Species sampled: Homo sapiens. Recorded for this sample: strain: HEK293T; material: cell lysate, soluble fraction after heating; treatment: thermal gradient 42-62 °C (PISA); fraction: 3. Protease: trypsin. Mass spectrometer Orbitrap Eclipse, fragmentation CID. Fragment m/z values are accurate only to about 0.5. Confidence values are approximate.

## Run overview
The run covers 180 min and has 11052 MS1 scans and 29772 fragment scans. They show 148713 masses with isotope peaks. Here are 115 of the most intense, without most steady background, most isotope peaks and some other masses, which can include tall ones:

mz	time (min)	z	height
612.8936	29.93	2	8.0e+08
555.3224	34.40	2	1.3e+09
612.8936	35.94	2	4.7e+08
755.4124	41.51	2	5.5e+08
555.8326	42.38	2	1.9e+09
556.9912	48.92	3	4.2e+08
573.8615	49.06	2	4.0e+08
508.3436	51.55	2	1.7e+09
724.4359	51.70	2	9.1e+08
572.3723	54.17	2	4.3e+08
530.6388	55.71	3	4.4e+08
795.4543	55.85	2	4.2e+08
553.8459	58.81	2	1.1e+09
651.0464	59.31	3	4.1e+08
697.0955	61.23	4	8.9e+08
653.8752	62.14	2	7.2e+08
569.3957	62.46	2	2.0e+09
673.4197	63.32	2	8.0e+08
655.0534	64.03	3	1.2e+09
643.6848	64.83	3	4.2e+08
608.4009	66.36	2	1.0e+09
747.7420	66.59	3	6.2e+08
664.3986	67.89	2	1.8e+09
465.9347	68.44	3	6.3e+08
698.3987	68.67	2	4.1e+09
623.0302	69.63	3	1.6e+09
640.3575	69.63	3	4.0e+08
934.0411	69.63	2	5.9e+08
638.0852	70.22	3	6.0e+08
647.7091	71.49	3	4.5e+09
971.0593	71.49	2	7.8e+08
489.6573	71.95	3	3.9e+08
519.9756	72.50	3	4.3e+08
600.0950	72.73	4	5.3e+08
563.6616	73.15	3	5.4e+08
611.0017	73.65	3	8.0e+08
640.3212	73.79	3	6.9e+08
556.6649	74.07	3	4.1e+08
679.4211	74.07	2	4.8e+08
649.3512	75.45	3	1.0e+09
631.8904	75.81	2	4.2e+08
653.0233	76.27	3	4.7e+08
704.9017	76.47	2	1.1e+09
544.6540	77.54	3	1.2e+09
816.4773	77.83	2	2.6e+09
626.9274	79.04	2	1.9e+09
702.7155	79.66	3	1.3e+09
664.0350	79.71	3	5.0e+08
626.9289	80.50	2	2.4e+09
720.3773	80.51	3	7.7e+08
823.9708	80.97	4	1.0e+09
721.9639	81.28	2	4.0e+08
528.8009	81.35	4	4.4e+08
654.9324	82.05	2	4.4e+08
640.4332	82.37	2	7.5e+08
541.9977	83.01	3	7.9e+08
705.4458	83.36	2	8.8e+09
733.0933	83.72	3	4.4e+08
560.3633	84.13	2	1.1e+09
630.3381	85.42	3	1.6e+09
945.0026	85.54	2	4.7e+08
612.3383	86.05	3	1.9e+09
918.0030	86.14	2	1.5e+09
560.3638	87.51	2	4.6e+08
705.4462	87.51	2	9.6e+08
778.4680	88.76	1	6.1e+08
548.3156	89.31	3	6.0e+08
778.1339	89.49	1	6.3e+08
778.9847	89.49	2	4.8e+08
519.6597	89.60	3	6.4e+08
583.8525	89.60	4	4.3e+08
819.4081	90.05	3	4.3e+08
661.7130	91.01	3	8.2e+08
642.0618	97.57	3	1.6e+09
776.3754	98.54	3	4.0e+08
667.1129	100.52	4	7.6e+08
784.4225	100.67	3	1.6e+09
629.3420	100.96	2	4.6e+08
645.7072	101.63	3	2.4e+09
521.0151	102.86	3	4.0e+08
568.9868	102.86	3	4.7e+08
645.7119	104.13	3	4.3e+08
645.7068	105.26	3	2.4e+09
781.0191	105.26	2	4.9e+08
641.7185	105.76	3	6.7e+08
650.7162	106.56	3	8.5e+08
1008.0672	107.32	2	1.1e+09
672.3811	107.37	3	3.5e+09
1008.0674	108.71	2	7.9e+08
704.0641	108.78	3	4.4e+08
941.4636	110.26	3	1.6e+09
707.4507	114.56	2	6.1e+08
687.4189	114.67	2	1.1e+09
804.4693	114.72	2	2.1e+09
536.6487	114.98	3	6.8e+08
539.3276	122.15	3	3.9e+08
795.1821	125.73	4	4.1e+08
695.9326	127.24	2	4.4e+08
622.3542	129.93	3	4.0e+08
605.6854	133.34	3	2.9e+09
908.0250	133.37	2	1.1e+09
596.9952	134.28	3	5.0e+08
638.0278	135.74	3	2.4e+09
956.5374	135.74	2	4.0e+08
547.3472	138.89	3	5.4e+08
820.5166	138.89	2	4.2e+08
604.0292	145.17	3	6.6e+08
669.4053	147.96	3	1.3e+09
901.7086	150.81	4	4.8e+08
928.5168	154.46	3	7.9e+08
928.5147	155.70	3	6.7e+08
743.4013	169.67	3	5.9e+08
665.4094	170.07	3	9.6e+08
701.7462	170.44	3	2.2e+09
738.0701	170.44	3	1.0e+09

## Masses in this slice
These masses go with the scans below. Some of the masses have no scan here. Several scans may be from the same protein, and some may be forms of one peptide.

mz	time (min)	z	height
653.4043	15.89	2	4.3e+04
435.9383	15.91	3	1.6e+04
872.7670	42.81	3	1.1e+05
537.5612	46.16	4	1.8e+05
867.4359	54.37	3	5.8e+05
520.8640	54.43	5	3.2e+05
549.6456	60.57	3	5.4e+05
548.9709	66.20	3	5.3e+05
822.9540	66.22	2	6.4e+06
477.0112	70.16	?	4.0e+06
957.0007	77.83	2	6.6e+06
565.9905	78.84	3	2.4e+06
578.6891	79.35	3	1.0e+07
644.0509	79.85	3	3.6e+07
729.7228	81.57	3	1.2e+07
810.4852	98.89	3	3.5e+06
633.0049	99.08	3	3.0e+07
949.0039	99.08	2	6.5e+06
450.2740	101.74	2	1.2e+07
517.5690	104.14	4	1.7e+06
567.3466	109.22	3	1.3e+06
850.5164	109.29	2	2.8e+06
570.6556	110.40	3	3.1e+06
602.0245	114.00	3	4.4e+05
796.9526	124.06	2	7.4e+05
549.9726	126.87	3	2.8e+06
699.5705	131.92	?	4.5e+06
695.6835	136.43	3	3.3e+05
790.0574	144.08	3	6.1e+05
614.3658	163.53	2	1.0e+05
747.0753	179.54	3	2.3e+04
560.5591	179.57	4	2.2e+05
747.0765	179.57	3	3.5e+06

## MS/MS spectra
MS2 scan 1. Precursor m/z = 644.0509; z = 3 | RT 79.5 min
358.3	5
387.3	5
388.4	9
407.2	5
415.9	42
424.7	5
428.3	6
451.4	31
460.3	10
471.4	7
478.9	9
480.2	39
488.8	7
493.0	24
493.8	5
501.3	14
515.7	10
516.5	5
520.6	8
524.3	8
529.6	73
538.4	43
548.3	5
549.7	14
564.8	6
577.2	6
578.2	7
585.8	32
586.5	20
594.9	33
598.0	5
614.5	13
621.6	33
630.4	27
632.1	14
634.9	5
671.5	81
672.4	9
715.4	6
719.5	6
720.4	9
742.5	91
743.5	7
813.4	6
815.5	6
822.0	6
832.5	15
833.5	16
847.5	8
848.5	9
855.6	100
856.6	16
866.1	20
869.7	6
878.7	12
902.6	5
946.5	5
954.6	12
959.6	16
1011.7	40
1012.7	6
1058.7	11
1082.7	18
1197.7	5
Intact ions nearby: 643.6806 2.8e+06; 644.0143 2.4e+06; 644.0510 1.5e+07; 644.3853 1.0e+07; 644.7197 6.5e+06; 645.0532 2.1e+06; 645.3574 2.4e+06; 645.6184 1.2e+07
Peak identities: 387.3 = y3 +VLR, 501.3 = y4 +N, 614.5 = y5 +L, 671.5 = y6 +G, 742.5 = y7 +A, 855.6 = y8 +I, 428.3 = y8(2+), 954.6 = y9 +V, 1011.7 = y10 +G, 1082.7 = y11 +A, 1197.7 = y12 +D, 815.5 = y13(2+) +K(tmtpro), 866.1 = y14(2+) +T, 848.5 = b5, 460.3 = b6(2+) +A, 488.8 = b7(2+) +G, 538.4 = b8(2+) +V, 594.9 = b9(2+) +I, 630.4 = b10(2+) +A, 822.0 = b14(2+), 878.7 = b15(2+) +L, 902.6 = b6-NH3, 959.6 = b7-NH3, 1058.7 = b8-NH3, 529.6 = b8-H2O(2+), 621.6 = b10-H2O(2+), 869.7 = b15-H2O(2+), 672.4 = y6 13C, 743.5 = y7 13C, 856.6 = y8 13C, 1012.7 = y10 13C
Peptide: QATK(tmtpro)DAGVIAGLNVLR
Confidence: 0.99
Could also be: -
Protein: Heat shock 70 kDa protein 1A (HSPA1A, P0DMV8) (or a close relative)

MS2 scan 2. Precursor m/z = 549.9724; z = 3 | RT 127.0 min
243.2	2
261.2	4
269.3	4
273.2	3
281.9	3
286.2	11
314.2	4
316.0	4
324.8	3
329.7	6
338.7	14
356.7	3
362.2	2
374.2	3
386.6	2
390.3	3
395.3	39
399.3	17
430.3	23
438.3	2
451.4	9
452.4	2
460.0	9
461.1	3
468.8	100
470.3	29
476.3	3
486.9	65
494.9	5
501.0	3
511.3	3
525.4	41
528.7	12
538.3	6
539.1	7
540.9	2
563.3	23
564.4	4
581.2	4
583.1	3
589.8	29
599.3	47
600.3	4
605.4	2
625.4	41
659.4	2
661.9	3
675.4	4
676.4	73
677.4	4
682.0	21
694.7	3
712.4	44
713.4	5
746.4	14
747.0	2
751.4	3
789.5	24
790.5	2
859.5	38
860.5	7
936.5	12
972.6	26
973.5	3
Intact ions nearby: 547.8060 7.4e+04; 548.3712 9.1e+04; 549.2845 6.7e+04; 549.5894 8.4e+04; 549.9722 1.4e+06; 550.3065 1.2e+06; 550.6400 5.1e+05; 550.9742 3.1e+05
Peak identities: 286.2 = y2 +E(-h2o)R, 399.3 = y3 +L, 470.3 = y4 +A, 599.3 = y5 +E, 712.4 = y6 +L, 356.7 = y6(2+), 859.5 = y7 +M(ox), 430.3 = y7(2+), 972.6 = y8 +I, 486.9 = y8(2+), 362.2 = b1 +(tmtpro)-G, 476.3 = b2 +N, 563.3 = b3 +S, 676.4 = b4 +I, 338.7 = b4(2+), 789.5 = b5 +I, 395.3 = b5(2+), 936.5 = b6 +M(ox), 468.8 = b6(2+), 525.4 = b7(2+) +L, 589.8 = b8(2+) +E, 625.4 = b9(2+) +A, 682.0 = b10(2+) +L, 659.4 = b4-NH3, 460.0 = b6-H2O(2+), 564.4 = b3 13C, 600.3 = y5 13C, 677.4 = b4 13C, 713.4 = y6 13C, 790.5 = b5 13C, 860.5 = y7 13C, 973.5 = y8 13C
Peptide: (tmtpro)-GNSIIM(ox)LEALE(-h2o)R
Confidence: 0.75
Could also be: -
Protein: Putative small nuclear ribonucleoprotein G-like protein 15 (SNRPGP15, A8MWD9) (or a close relative), if the peptide is right

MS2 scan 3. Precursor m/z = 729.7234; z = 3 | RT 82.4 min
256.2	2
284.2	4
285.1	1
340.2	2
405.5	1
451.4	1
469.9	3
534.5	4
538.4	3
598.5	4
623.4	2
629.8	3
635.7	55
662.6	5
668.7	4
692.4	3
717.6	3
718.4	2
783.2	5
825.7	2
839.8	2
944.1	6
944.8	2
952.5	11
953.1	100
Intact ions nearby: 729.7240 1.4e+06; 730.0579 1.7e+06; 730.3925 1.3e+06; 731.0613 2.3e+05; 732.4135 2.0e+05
Peak identities: 451.4 = y1 +K(tmtpro), 538.4 = y2 +S, 469.9 = y5(2+) +EDR, 534.5 = y6(2+) +E, 598.5 = y7(2+) +Q, 783.2 = y10(2+) +LQQ, 839.8 = y11(2+) +L, 952.5 = y13(2+) +PE, 635.7 = y13(3+), 668.7 = y14(3+) +V, 692.4 = y15(3+) +A, 284.2 = b3 +(ac)-AAV, 623.4 = b6 +PEL, 825.7 = b14(2+), 717.6 = y9-H2O(2+)
Peptide: (ac)-AAVPELLQQQEEDRSK(tmtpro)
Confidence: 0.99
Could also be: -
Protein: Sorting nexin-5 (SNX5, Q9Y5X3)

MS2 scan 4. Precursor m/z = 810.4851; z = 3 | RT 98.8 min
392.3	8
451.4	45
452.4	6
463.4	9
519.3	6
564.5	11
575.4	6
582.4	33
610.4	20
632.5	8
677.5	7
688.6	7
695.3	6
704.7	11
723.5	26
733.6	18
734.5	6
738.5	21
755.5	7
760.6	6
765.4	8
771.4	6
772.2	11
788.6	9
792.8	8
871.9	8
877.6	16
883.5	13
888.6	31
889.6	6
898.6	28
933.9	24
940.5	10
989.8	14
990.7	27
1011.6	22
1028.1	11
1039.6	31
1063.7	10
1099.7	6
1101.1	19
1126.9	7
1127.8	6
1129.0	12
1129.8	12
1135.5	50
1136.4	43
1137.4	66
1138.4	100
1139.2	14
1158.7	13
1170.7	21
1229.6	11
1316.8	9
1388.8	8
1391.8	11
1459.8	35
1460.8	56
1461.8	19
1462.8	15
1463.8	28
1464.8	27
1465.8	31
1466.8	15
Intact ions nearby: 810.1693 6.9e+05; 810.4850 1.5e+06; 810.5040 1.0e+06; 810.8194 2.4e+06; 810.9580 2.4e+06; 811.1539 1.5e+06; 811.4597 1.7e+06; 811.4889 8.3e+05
Peak identities: 451.4 = y1 +K(tmtpro), 564.5 = y2 +I, 677.5 = y3 +L, 771.4 = y8(2+), 871.9 = y10(2+) +AE, 1028.1 = y13(2+) +AQL, 575.4 = b3 +(tmtpro)-AAQ, 688.6 = b4 +L, 888.6 = b6 +AE, 704.7 = b8(2+) +SK(tmtpro), 933.9 = b12(2+), 788.6 = y4-H2O, 452.4 = y1 13C, 889.6 = b6 13C
Peptide: (tmtpro)-AAQLAESK(tmtpro)TDELIK(tmtpro)
Confidence: 0.90
Could also be: -
Protein: Wings apart-like protein homolog (WAPL, Q7Z5K2)

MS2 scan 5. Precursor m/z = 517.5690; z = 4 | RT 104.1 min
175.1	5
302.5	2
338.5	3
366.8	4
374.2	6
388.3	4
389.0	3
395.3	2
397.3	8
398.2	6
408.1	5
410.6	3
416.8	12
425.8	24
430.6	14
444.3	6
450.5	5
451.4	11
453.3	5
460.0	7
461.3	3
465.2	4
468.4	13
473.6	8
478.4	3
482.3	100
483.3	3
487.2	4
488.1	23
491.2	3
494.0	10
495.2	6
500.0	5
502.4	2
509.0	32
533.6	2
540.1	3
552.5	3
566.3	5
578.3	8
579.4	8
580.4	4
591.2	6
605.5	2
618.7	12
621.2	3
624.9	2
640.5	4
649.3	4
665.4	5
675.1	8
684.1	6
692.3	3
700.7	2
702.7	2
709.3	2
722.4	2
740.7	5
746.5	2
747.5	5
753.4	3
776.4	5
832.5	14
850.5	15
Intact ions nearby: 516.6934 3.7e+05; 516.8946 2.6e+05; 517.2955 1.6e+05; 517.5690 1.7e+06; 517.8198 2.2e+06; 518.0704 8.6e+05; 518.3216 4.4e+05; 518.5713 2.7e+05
Peak identities: none
Peptide: none found

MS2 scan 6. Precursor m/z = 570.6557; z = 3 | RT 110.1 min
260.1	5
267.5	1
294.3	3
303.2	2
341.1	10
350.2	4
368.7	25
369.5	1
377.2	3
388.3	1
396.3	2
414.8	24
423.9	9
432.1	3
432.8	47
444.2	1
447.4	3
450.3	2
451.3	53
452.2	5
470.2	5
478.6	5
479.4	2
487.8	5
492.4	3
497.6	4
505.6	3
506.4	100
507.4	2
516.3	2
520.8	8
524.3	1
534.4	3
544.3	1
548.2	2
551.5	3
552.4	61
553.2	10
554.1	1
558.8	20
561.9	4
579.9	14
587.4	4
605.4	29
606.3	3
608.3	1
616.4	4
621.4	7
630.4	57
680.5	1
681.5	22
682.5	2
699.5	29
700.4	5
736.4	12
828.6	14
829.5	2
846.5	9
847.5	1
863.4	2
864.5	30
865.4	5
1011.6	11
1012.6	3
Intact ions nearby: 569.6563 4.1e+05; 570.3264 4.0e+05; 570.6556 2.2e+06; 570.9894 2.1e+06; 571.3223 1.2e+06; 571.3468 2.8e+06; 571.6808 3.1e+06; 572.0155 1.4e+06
Peak identities: 451.3 = y1 +K(tmtpro), 552.4 = y2 +T, 699.5 = y3 +F, 846.5 = y4 +F, 487.8 = y5(2+) +Q, 447.4 = b2 +(tmtpro)-AA, 605.4 = b4 +SA, 736.4 = b5 +M, 368.7 = b5(2+), 864.5 = b6 +Q, 432.8 = b6(2+), 1011.6 = b7 +F, 630.4 = b9(2+) +FT, 681.5 = y3-H2O, 828.6 = y4-H2O, 516.3 = b3-H2O, 587.4 = b4-H2O, 621.4 = b9-H2O(2+), 423.9 = y4(2+) or b6-H2O(2+), 506.4 = a3 or b7(2+), 579.9 = b8(2+) or y7-H2O(2+), 452.2 = y1 13C, 606.3 = b4 13C, 700.4 = y3 13C, 865.4 = b6 13C, 1012.6 = b7 13C
Peptide: (tmtpro)-AASAMQFFTK(tmtpro)
Confidence: 0.99
Could also be: -
Protein: GTP cyclohydrolase 1 (GCH1, P30793)

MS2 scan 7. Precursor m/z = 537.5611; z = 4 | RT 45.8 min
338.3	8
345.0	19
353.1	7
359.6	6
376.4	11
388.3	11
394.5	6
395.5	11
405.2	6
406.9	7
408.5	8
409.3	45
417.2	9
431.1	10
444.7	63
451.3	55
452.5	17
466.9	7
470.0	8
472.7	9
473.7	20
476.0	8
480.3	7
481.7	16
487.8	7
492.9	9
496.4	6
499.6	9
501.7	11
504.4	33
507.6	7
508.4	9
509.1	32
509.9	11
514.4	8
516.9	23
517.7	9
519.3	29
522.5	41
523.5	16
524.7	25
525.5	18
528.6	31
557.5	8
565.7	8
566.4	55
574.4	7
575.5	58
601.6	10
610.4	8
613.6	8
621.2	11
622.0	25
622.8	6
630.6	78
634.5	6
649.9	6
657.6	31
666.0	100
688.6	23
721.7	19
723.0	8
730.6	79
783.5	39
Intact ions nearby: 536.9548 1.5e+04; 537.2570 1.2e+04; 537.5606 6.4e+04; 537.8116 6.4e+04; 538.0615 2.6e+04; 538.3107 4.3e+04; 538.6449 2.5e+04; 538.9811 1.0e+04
Peak identities: 451.3 = y1 +K(tmtpro), 630.6 = y8(2+), 666.0 = y9(2+) +A, 730.6 = y10(2+) +E, 504.4 = b2 +K(tmtpro)A, 575.5 = b3 +A, 688.6 = b4 +L, 345.0 = b4(2+), 409.3 = b5(2+) +E, 509.1 = b7(2+) +AQ, 601.6 = b9(2+) +NA, 783.5 = b12(2+) +LHN, 444.7 = y9(3+) or b6(2+)
Peptide: K(tmtpro)AALEAQNALHNMK(tmtpro)
Confidence: 0.95
Could also be: -
Protein: CUGBP Elav-like family member 1 (CELF1, Q92879)

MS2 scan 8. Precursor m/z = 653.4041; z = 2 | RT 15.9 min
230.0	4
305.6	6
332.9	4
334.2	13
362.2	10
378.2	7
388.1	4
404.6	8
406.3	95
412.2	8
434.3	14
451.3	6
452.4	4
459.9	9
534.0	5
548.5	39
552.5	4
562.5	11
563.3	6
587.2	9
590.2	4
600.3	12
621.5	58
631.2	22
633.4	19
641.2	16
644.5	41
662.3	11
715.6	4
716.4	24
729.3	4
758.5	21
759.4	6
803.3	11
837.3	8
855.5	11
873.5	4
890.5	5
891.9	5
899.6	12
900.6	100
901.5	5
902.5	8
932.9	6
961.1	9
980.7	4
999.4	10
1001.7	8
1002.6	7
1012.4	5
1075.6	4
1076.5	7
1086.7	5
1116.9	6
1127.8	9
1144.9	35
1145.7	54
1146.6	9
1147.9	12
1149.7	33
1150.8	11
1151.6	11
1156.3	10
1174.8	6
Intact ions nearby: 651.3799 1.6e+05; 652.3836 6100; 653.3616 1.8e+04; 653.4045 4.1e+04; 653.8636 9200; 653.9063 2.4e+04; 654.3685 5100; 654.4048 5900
Peak identities: 451.3 = y1 +K(tmtpro), 548.5 = y2 +P, 716.4 = y4 +PA, 803.3 = y5 +S, 900.6 = y6 +P, 406.3 = b1 +(tmtpro)-T, 590.2 = b3 +PS, 758.5 = b5 +PA, 855.5 = b6 +P, 434.3 = y1-NH3, 378.2 = a1, 562.5 = a3, 644.5 = precursor-H2O(2+), 759.4 = b5 13C, 901.5 = y6 13C
Peptide: (tmtpro)-TPSPAPK(tmtpro)
Confidence: 0.90
Could also be: -
Protein: Isoform 2 of 28S rRNA (cytosine-C(5))-methyltransferase (NSUN5, Q96P11-2) (or a close relative)

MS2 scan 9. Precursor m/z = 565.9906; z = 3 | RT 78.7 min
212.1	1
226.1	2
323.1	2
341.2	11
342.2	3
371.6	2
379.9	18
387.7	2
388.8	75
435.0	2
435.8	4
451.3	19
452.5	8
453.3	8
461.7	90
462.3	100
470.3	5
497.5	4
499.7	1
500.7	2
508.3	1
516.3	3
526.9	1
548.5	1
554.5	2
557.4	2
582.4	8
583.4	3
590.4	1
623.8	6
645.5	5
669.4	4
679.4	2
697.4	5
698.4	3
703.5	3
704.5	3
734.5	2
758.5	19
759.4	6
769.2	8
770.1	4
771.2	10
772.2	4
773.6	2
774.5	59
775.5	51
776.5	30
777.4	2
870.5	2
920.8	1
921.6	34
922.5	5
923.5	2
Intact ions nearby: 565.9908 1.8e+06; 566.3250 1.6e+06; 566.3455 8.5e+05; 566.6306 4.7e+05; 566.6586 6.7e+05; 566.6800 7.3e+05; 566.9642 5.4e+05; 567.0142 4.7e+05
Peak identities: 451.3 = y1 +K(tmtpro), 226.1 = y1(2+), 582.4 = y2 +M, 697.4 = y3 +D, 461.7 = y5(2+) +PQ, 497.5 = y6(2+) +A, 590.4 = b3 +(tmtpro)-IGD, 703.5 = b4 +L, 774.5 = b5 +A, 679.4 = y3-H2O, 583.4 = y2 13C, 698.4 = y3 13C
Peptide: (tmtpro)-IGDLAPQDMK(tmtpro)
Confidence: 0.99
Could also be: -
Protein: Rho GTPase-activating protein 18 (ARHGAP18, Q8N392)

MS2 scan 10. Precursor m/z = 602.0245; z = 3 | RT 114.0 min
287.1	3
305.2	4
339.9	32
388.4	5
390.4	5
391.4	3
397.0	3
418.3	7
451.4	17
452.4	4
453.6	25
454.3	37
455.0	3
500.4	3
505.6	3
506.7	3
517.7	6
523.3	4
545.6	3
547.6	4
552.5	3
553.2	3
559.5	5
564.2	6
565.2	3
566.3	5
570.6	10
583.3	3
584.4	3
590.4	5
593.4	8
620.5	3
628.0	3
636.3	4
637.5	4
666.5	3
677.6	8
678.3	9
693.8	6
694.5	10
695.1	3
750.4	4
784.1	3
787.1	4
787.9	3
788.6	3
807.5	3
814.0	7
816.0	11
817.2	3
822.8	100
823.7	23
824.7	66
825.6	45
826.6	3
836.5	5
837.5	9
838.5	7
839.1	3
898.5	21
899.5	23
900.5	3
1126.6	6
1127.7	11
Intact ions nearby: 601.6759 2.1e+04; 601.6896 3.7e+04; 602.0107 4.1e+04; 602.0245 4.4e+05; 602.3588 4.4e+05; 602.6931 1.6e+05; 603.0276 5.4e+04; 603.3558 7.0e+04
Peak identities: 678.3 = y3 +AK(tmtpro)R, 339.9 = y3(2+), 454.3 = y5(2+) +LD, 620.5 = y8(2+) +AFD, 418.3 = b1 +(tmtpro)-I, 636.3 = b3 +FA, 898.5 = b5 +FD, 1126.6 = b7 +LD
Peptide: (tmtpro)-IFAFDLDAK(tmtpro)R
Confidence: 0.95
Could also be: -
Protein: Isoform 2 of 28S rRNA (cytosine-C(5))-methyltransferase (NSUN5, Q96P11-2) (or a close relative)

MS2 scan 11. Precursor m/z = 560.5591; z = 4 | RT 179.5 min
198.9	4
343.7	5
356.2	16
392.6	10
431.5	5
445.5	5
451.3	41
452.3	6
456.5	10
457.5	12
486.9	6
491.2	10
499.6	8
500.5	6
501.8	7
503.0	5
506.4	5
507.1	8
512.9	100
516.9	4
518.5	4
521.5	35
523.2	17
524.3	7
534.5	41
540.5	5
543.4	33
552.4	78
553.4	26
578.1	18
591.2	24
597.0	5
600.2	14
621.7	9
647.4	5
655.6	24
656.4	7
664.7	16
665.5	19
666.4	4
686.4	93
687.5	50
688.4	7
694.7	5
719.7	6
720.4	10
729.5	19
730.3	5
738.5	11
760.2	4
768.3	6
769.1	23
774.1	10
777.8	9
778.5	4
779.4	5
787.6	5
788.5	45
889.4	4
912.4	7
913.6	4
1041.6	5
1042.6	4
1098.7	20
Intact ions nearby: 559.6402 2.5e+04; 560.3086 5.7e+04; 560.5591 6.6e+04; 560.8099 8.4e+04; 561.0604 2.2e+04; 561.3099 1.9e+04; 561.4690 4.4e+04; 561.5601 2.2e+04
Peak identities: 451.3 = y1 +K(tmtpro), 552.4 = y2 +T, 665.5 = y3 +L, 456.5 = y5(2+) +M(ox)V, 543.4 = y7(2+) +SS, 600.2 = y8(2+) +I, 777.8 = y11(2+) +PEE, 523.2 = b2 +(tmtpro)-AF, 686.4 = b3 +Y, 912.4 = b5 +PE, 1041.6 = b6 +E, 521.5 = b6(2+), 578.1 = b7(2+) +I, 621.7 = b8(2+) +S, 738.5 = b10(2+) +SM(ox), 647.4 = y3-H2O, 534.5 = y7-H2O(2+) or y2-H2O, 664.7 = y9(2+) or b9(2+), 452.3 = y1 13C, 524.3 = b2 13C, 553.4 = y2 13C, 666.4 = y3 13C, 687.5 = b3 13C, 913.6 = b5 13C, 1042.6 = b6 13C
Peptide: (tmtpro)-AFYPEEISSM(ox)VLTK(tmtpro)
Confidence: 0.99
Could also be: -
Protein: Heat shock 70 kDa protein 1A (HSPA1A, P0DMV8) (or a close relative)

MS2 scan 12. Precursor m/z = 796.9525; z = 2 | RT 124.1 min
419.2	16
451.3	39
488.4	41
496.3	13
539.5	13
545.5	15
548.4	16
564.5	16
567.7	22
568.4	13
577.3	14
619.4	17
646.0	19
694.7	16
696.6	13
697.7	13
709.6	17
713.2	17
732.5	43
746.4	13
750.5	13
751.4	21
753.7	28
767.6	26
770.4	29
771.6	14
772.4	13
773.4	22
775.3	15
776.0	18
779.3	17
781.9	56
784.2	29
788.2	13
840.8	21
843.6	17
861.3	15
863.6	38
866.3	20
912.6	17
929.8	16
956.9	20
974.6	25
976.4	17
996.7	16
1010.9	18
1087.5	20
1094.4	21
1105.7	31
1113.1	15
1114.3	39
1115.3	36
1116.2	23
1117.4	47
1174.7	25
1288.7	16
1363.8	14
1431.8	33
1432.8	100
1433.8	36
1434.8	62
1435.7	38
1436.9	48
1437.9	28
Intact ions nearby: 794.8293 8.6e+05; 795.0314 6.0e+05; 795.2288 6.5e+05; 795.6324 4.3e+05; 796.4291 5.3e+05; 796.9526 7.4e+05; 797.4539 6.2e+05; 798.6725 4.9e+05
Peak identities: 488.4 = y4, 974.6 = y8, 1174.7 = y10 +SI, 419.2 = b1 +(tmtpro)-N, 619.4 = b3 +SI, 732.5 = b4 +I, 863.6 = b5 +M, 1105.7 = b7 +LE, 788.2 = precursor-H2O(2+)
Peptide: (tmtpro)-NSIIMLEALER
Confidence: 0.99
Could also be: -
Protein: Putative small nuclear ribonucleoprotein G-like protein 15 (SNRPGP15, A8MWD9) (or a close relative)

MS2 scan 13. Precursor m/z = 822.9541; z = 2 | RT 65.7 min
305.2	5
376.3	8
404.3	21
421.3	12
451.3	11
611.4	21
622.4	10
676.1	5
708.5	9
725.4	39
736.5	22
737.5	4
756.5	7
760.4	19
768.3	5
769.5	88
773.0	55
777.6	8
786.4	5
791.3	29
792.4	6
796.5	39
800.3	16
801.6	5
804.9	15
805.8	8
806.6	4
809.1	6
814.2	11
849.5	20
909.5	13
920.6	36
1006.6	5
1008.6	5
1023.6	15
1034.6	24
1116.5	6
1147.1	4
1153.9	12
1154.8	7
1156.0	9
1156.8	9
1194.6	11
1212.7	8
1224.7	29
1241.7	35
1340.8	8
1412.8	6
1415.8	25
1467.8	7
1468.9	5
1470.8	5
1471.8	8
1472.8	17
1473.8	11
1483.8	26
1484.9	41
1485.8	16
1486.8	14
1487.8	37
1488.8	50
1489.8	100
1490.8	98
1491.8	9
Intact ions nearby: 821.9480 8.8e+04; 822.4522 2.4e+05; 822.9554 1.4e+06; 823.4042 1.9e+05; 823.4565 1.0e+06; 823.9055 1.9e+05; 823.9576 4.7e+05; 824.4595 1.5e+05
Peak identities: 451.3 = y1 +K(tmtpro), 611.4 = y2 +C(cam), 725.4 = y3 +N, 796.5 = y4 +A, 909.5 = y5 +L, 1023.6 = y6 +N, 1241.7 = y7 +W(diox), 404.3 = b1 +(tmtpro)-V, 622.4 = b2 +W(diox), 736.5 = b3 +N, 849.5 = b4 +L, 920.6 = b5 +A, 1034.6 = b6 +N, 1194.6 = b7 +C(cam), 1224.7 = y7-NH3, 376.3 = a1, 708.5 = a3, 814.2 = precursor-H2O(2+), 737.5 = b3 13C
Peptide: (tmtpro)-VW(diox)NLANC(cam)K(tmtpro)
Confidence: 0.90
Could also be: -
Protein: Small ribosomal subunit protein RACK1 (RACK1, P63244)

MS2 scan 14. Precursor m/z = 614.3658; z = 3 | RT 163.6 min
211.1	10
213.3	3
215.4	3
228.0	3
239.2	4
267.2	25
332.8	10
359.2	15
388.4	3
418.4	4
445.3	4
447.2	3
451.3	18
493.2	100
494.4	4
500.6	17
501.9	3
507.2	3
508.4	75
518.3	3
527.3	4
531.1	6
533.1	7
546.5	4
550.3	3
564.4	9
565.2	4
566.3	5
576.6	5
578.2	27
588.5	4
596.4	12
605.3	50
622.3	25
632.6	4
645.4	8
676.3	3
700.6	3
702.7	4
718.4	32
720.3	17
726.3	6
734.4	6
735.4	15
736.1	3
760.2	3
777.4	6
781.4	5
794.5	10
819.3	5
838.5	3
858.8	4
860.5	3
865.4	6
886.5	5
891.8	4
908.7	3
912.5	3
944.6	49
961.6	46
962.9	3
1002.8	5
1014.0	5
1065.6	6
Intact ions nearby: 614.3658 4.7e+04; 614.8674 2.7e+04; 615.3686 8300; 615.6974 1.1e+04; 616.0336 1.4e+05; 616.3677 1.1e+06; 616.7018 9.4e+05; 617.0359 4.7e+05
Peak identities: none
Peptide: unidentified

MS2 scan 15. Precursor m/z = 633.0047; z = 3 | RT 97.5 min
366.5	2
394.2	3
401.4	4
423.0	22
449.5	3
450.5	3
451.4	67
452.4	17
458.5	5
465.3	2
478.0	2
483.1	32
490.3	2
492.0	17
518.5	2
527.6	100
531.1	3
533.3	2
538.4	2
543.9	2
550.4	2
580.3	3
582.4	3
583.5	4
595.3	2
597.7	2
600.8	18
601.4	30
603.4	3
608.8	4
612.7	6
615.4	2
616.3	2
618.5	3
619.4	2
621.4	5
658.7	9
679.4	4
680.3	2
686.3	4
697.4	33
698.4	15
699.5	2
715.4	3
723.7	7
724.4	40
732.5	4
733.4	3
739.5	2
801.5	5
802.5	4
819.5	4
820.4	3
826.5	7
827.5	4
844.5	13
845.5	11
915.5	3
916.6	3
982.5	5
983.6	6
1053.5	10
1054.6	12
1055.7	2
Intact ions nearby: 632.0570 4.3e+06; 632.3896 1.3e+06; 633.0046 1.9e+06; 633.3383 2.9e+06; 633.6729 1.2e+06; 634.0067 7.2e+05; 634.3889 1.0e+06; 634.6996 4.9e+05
Peak identities: 451.4 = y1 +K(tmtpro), 582.4 = y2 +M, 697.4 = y3 +N(deam), 844.5 = y4 +F, 423.0 = y4(2+), 915.5 = y5 +A, 583.5 = y7(2+) +SY, 490.3 = b2 +(tmtpro)-NA, 603.4 = b3 +L, 732.5 = b4 +E, 819.5 = b5 +S, 982.5 = b6 +Y, 492.0 = b6(2+), 1053.5 = b7 +A, 527.6 = b7(2+), 600.8 = b8(2+) +F, 658.7 = b9(2+) +N(deam), 679.4 = y3-H2O, 801.5 = b5-H2O, 452.4 = y1 13C, 680.3 = y3-H2O 13C, 698.4 = y3 13C
Peptide: (tmtpro)-NALESYAFN(deam)MK(tmtpro)
Confidence: 0.98
Could also be: -
Protein: Heat shock 70 kDa protein 1A (HSPA1A, P0DMV8) (or a close relative)

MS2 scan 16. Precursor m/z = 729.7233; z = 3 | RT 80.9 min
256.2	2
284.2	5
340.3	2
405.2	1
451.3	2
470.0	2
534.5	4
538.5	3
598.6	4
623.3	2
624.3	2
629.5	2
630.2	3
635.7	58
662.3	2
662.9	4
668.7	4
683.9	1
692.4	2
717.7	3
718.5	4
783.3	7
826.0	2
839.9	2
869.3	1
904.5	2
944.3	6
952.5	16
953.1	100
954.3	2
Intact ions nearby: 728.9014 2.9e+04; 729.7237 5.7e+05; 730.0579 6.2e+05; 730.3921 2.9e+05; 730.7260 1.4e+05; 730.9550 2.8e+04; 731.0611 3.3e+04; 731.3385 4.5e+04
Same precursor as scan 3, but 2 min earlier. Shared peaks include that scan's y2, y5(2+), y6(2+), y7(2+), y10(2+), y13(2+), y13(3+) and y14(3+).
Peak identities: 538.5 = y2 +SK(tmtpro), 470.0 = y5(2+) +EDR, 534.5 = y6(2+) +E, 598.6 = y7(2+) +Q, 662.3 = y8(2+) +Q, 783.3 = y10(2+) +LQ, 952.5 = y13(2+) +PEL, 635.7 = y13(3+), 668.7 = y14(3+) +V, 284.2 = b3 +(ac)-AAV, 623.3 = b6 +PEL
Peptide: (ac)-AAVPELLQQQEEDRSK(tmtpro)
Confidence: 0.99
Could also be: -
Protein: Sorting nexin-5 (SNX5, Q9Y5X3)

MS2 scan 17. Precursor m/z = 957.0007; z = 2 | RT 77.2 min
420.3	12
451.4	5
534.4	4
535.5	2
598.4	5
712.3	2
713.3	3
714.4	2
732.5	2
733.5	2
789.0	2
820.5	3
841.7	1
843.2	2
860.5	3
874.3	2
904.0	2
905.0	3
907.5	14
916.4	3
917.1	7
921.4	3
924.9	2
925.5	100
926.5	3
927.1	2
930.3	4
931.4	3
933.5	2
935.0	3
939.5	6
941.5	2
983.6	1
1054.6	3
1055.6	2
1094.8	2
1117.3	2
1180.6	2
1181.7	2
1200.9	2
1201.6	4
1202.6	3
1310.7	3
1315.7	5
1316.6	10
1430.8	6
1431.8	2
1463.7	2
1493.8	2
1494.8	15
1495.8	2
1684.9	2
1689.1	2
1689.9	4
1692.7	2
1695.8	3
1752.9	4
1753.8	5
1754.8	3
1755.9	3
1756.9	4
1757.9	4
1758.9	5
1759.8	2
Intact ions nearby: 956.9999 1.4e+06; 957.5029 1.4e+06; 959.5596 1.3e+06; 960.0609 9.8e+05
Peak identities: 451.4 = y1 +K(tmtpro), 598.4 = y2 +M(ox), 1493.8 = y10, 420.3 = b1 +(tmtpro)-N(deam), 820.5 = b5, 983.6 = b6 +Y, 1054.6 = b7 +A, 1201.6 = b8 +F, 1315.7 = b9 +N, 1055.6 = b7 13C, 1202.6 = b8 13C
Peptide: (tmtpro)-N(deam)ALESYAFNM(ox)K(tmtpro)
Confidence: 0.80
Could also be: (tmtpro)-NALESYAFN(deam)M(ox)K(tmtpro) [0.10]
Protein: Heat shock 70 kDa protein 1A (HSPA1A, P0DMV8) (or a close relative)

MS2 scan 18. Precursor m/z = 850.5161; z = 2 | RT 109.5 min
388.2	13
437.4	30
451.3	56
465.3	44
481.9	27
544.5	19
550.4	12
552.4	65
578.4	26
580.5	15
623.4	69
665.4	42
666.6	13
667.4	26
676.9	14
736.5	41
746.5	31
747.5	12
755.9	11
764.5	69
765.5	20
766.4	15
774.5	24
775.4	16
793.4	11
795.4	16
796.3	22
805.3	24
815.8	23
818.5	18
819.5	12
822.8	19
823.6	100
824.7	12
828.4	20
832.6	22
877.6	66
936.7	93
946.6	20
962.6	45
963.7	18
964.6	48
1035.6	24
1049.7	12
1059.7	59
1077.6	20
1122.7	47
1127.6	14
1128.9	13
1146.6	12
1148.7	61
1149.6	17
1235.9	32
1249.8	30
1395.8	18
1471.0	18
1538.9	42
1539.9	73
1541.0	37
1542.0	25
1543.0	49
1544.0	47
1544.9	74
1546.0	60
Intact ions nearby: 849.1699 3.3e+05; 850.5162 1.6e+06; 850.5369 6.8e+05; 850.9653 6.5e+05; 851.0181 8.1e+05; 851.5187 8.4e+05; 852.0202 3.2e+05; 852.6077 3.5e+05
Peak identities: 451.3 = y1 +K(tmtpro), 552.4 = y2 +T, 623.4 = y3 +A, 736.5 = y4 +L, 823.6 = y5 +S, 936.7 = y6 +I, 1035.6 = y7 +V, 1122.7 = y8 +S, 1235.9 = y9 +L, 465.3 = b1 +(tmtpro)-C(cam), 578.4 = b2 +L, 665.4 = b3 +S, 764.5 = b4 +V, 877.6 = b5 +I, 964.6 = b6 +S, 1077.6 = b7 +L, 1148.7 = b8 +A, 1249.8 = b9 +T, 746.5 = b4-H2O, 946.6 = b6-H2O, 1059.7 = b7-H2O, 437.4 = a1, 550.4 = a2, 1049.7 = a7, 747.5 = b4-H2O 13C, 765.5 = b4 13C, 824.7 = y5 13C, 1149.6 = b8 13C
Peptide: (tmtpro)-C(cam)LSVISLATK(tmtpro)
Confidence: 0.99
Could also be: -
Protein: Wings apart-like protein homolog (WAPL, Q7Z5K2)

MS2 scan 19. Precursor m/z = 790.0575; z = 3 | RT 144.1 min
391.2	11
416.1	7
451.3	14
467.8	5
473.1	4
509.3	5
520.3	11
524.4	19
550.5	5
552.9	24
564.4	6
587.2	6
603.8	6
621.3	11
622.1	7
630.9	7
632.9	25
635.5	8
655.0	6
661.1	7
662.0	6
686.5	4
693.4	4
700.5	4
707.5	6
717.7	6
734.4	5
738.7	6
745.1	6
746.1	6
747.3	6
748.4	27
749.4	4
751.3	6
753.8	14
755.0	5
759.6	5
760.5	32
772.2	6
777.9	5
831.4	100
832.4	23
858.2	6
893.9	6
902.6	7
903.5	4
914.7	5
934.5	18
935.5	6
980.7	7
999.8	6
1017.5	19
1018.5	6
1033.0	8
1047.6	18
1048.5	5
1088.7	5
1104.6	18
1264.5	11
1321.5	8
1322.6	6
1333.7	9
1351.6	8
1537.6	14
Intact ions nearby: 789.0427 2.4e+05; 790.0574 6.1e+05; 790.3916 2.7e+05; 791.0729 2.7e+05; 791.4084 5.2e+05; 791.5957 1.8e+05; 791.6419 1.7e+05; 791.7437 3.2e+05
Peak identities: 391.2 = y3 +SER, 520.3 = y4 +E, 621.3 = y5 +T, 734.4 = y6 +L, 831.4 = y7 +P, 1017.5 = y8 +W, 509.3 = y8(2+), 552.9 = y9(2+) +S, 1264.5 = y10 +C(cam), 1321.5 = y11 +G, 635.5 = b3 +(tmtpro)-C(cam)GI, 748.4 = b4 +I, 934.5 = b6 +GE, 1047.6 = b7 +I, 524.4 = b7(2+), 1351.6 = b10 +GC(cam)S, 1537.6 = b11 +W, 1033.0 = b16(2+), 1333.7 = b10-H2O, 760.5 = b11-H2O(2+), 980.7 = b15-H2O(2+), 1088.7 = b17-H2O(2+), 632.9 = y10(2+) or b9(2+), 1104.6 = b8 or y9, 749.4 = b4 13C, 832.4 = y7 13C, 935.5 = b6 13C, 1018.5 = y8 13C, 1048.5 = b7 13C, 1322.6 = y11 13C
Peptide: (tmtpro)-C(cam)GIIGEIGC(cam)SWPLTESER
Confidence: 0.99
Could also be: -
Protein: N-acetyltaurine hydrolase (PTER, Q96BW5)

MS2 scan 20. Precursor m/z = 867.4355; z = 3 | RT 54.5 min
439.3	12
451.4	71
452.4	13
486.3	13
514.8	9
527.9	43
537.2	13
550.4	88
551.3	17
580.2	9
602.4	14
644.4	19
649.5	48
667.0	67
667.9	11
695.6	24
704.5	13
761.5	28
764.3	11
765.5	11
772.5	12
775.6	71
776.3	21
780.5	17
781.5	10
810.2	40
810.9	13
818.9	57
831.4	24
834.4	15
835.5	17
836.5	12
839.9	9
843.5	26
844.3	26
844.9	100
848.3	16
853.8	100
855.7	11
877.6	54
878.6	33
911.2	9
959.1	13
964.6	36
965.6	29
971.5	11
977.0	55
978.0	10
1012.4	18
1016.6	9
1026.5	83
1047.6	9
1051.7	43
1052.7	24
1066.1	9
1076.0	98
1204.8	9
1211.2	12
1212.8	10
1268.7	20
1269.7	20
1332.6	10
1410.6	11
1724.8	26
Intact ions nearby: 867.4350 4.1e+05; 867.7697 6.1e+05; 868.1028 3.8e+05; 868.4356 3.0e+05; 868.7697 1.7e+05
Peak identities: 451.4 = y1 +K(tmtpro), 550.4 = y2 +V, 649.5 = y3 +V, 780.5 = y4 +M, 877.6 = y5 +P, 439.3 = y5(2+), 964.6 = y6 +S, 1051.7 = y7 +S, 1268.7 = y9 +GC(cam), 1047.6 = y16(2+), 644.4 = b3 +(tmtpro)-AMH, 772.5 = b4 +Q, 843.5 = b5 +A, 971.5 = b6 +Q, 486.3 = b6(2+), 602.4 = b8(2+) +TM, 1332.6 = b9 +E, 667.0 = b9(2+), 695.6 = b10(2+) +G, 775.6 = b11(2+) +C(cam), 818.9 = b12(2+) +S, 911.2 = b14(2+) +SP, 452.4 = y1 13C, 551.3 = y2 13C, 781.5 = y4 13C, 878.6 = y5 13C, 1052.7 = y7 13C, 1269.7 = y9 13C
Peptide: (tmtpro)-AMHQAQTMEGC(cam)SSPMVVK(tmtpro)
Confidence: 0.99
Could also be: -
Protein: CUGBP Elav-like family member 1 (CELF1, Q92879)

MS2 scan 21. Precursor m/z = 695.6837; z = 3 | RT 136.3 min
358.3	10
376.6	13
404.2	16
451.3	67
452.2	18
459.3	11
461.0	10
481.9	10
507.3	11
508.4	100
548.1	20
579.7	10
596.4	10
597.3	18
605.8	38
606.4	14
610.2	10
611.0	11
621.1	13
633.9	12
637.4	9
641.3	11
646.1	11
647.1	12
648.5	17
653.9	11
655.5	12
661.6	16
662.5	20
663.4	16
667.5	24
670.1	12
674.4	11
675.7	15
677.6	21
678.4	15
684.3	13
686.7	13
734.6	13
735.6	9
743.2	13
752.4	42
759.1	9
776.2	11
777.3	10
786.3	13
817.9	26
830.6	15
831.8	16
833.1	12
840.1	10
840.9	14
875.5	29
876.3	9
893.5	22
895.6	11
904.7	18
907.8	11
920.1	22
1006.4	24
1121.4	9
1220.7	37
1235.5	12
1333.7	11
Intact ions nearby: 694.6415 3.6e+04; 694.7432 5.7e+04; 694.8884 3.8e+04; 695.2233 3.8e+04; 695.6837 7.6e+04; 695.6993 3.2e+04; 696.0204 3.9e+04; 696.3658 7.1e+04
Peak identities: 451.3 = y1 +K(tmtpro), 508.4 = y2 +G, 637.4 = y3 +E, 752.4 = y4 +D, 605.8 = y8(2+), 655.5 = y9(2+) +V, 833.1 = y12(2+) +PEE, 920.1 = y14(2+) +SS, 875.5 = b8, 1220.7 = b11 +MDV, 611.0 = b11(2+), 1333.7 = b12 +I, 667.5 = b12(2+), 817.9 = b15(2+) +DEG, 452.2 = y1 13C, 876.3 = b8 13C
Peptide: FVSSPEEVMDVIDEGK(tmtpro)
Confidence: 0.99
Could also be: -
Protein: Kinesin heavy chain isoform 5C (KIF5C, O60282)

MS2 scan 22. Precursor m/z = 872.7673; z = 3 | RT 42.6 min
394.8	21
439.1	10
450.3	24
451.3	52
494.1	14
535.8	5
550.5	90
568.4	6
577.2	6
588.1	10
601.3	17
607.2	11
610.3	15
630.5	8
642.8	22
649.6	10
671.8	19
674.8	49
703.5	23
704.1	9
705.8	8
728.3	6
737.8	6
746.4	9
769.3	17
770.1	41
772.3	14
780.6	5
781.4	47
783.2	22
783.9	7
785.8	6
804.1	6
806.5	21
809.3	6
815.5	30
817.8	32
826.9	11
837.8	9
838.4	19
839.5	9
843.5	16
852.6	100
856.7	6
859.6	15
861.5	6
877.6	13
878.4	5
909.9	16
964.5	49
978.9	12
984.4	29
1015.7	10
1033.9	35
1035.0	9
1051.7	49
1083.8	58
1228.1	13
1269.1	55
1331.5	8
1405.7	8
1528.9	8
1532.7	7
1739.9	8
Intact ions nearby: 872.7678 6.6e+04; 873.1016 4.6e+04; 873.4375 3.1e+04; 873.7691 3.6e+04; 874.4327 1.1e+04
Relative to scan 20, the neutral mass is about 16.00 Da heavier. The peaks in common include that scan's y1, y2, y3, y4, y5, y6 and y7. Shifted by that mass, divided by the ion's charge: that scan's b8(2+) to 610.3, b9(2+) to 674.8, b10(2+) to 703.5, b11(2+) to 783.2, b12(2+) to 826.9.
Peak identities: 451.3 = y1 +K(tmtpro), 550.5 = y2 +V, 649.6 = y3 +V, 780.6 = y4 +M, 877.6 = y5 +P, 964.5 = y6 +S, 1051.7 = y7 +S, 1528.9 = y11, 815.5 = y12(2+) +T, 978.9 = y15(2+) +QAQ, 394.8 = b4(2+), 610.3 = b8(2+), 674.8 = b9(2+) +E, 1405.7 = b10 +G, 703.5 = b10(2+), 783.2 = b11(2+) +C(cam), 826.9 = b12(2+) +S, 1739.9 = b13 +S, 984.4 = b15(2+) +PM, 1033.9 = b16(2+) +V, 1083.8 = b17(2+) +V, 806.5 = y12-H2O(2+), 861.5 = b13-H2O(2+), 909.9 = b14-H2O(2+), 859.6 = b5 or y5-H2O, 878.4 = y5 13C
Peptide: (tmtpro)-AM(ox)HQAQTMEGC(cam)SSPMVVK(tmtpro)
Confidence: 0.95
Could also be: (tmtpro)-AMHQAQTM(ox)EGC(cam)SSPMVVK(tmtpro) [0.05]
Protein: CUGBP Elav-like family member 1 (CELF1, Q92879)

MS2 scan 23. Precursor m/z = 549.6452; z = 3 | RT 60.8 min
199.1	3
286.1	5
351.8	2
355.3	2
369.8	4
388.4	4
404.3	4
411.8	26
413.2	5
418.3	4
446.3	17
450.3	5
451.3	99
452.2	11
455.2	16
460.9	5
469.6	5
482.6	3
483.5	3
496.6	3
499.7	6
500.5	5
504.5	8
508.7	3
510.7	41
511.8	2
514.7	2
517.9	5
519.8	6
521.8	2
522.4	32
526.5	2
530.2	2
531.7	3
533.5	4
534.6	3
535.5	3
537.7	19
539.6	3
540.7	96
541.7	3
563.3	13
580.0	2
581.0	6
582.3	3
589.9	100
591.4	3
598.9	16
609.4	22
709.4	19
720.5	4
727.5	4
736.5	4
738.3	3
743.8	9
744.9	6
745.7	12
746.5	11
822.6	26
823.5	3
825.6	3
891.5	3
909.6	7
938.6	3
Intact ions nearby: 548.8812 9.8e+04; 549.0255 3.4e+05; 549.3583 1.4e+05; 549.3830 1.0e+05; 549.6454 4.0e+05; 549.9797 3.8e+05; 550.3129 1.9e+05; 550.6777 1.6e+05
Peak identities: 451.3 = y1 +K(tmtpro), 522.4 = y2 +A, 609.4 = y3 +S, 369.8 = y4(2+) +E, 825.6 = y5 +S, 413.2 = y5(2+), 938.6 = y6 +L, 709.4 = b3 +(tmtpro)-FEQ, 822.6 = b4 +L, 411.8 = b4(2+), 909.6 = b5 +S, 455.2 = b5(2+), 519.8 = b6(2+) +E, 591.4 = y3-H2O, 891.5 = b5-H2O, 446.3 = b5-H2O(2+), 510.7 = b6-H2O(2+), 563.3 = b7(2+) or b2-H2O, 823.5 = b4 13C
Peptide: (tmtpro)-FEQLSESAK(tmtpro)
Confidence: 0.99
Could also be: -
Protein: Sorting nexin-5 (SNX5, Q9Y5X3)

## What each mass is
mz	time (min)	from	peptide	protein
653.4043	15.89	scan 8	(tmtpro)-TPSPAPK(tmtpro)	NSUN5 (or a close relative)
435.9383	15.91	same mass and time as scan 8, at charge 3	(tmtpro)-TPSPAPK(tmtpro)	NSUN5 (or a close relative)
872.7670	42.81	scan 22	(tmtpro)-AM(ox)HQAQTMEGC(cam)SSPMVVK(tmtpro) (site uncertain)	CELF1
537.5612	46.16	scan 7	K(tmtpro)AALEAQNALHNMK(tmtpro)	CELF1
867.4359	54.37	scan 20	(tmtpro)-AMHQAQTMEGC(cam)SSPMVVK(tmtpro)	CELF1
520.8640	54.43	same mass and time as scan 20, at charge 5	(tmtpro)-AMHQAQTMEGC(cam)SSPMVVK(tmtpro)	CELF1
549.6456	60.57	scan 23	(tmtpro)-FEQLSESAK(tmtpro)	SNX5
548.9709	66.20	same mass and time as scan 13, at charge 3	(tmtpro)-VW(diox)NLANC(cam)K(tmtpro)	RACK1
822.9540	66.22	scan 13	(tmtpro)-VW(diox)NLANC(cam)K(tmtpro)	RACK1
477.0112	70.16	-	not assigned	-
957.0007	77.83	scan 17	(tmtpro)-N(deam)ALESYAFNM(ox)K(tmtpro) (site uncertain)	HSPA1A (or a close relative)
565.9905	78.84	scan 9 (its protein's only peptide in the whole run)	(tmtpro)-IGDLAPQDMK(tmtpro)	ARHGAP18 (rests on one peptide)
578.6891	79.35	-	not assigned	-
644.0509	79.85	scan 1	QATK(tmtpro)DAGVIAGLNVLR	HSPA1A (or a close relative)
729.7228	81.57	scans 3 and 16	(ac)-AAVPELLQQQEEDRSK(tmtpro)	SNX5
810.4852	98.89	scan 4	(tmtpro)-AAQLAESK(tmtpro)TDELIK(tmtpro)	WAPL
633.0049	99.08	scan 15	(tmtpro)-NALESYAFN(deam)MK(tmtpro)	HSPA1A (or a close relative)
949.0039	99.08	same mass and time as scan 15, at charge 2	(tmtpro)-NALESYAFN(deam)MK(tmtpro)	HSPA1A (or a close relative)
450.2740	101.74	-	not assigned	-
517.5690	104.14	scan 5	not assigned	-
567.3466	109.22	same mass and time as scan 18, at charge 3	(tmtpro)-C(cam)LSVISLATK(tmtpro)	WAPL
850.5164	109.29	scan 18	(tmtpro)-C(cam)LSVISLATK(tmtpro)	WAPL
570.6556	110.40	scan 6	(tmtpro)-AASAMQFFTK(tmtpro)	GCH1
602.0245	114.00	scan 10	(tmtpro)-IFAFDLDAK(tmtpro)R	NSUN5 (or a close relative)
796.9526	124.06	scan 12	(tmtpro)-NSIIMLEALER	SNRPGP15 (or a close relative)
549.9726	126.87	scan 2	(tmtpro)-GNSIIM(ox)LEALE(-h2o)R (uncertain)	SNRPGP15 (or a close relative), if the peptide is right
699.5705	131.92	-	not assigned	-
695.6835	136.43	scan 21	FVSSPEEVMDVIDEGK(tmtpro)	KIF5C
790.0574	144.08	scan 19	(tmtpro)-C(cam)GIIGEIGC(cam)SWPLTESER	PTER
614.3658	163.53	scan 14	not assigned	-
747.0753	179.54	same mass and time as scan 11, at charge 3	(tmtpro)-AFYPEEISSM(ox)VLTK(tmtpro)	HSPA1A (or a close relative)
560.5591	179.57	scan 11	(tmtpro)-AFYPEEISSM(ox)VLTK(tmtpro)	HSPA1A (or a close relative)
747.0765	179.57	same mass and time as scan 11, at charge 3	(tmtpro)-AFYPEEISSM(ox)VLTK(tmtpro)	HSPA1A (or a close relative)

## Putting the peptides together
- Scans 1, 11, 15 and 17: 3 peptides of Heat shock 70 kDa protein 1A (HSPA1A, P0DMV8). These scans cover residues 113-126, 156-171 and 540-550 of its 641 residues. Each could also come from a close relative.
- Scans 3, 16 and 23: 2 peptides of Sorting nexin-5 (SNX5, Q9Y5X3). These scans cover residues 2-17 and 350-358 of its 404 residues.
- Scans 4 and 18: 2 peptides of Wings apart-like protein homolog (WAPL, Q7Z5K2). These scans cover residues 675-684 and 1046-1059 of its 1190 residues.
- Scans 7, 20 and 22: 2 peptides of CUGBP Elav-like family member 1 (CELF1, Q92879). These scans cover residues 70-83 and 167-184 of its 486 residues.
- Scans 8 and 10: 2 peptides of Isoform 2 of 28S rRNA (cytosine-C(5))-methyltransferase (NSUN5, Q96P11-2). These scans cover residues 254-263 and 442-448 of its 466 residues. Each could also come from a close relative.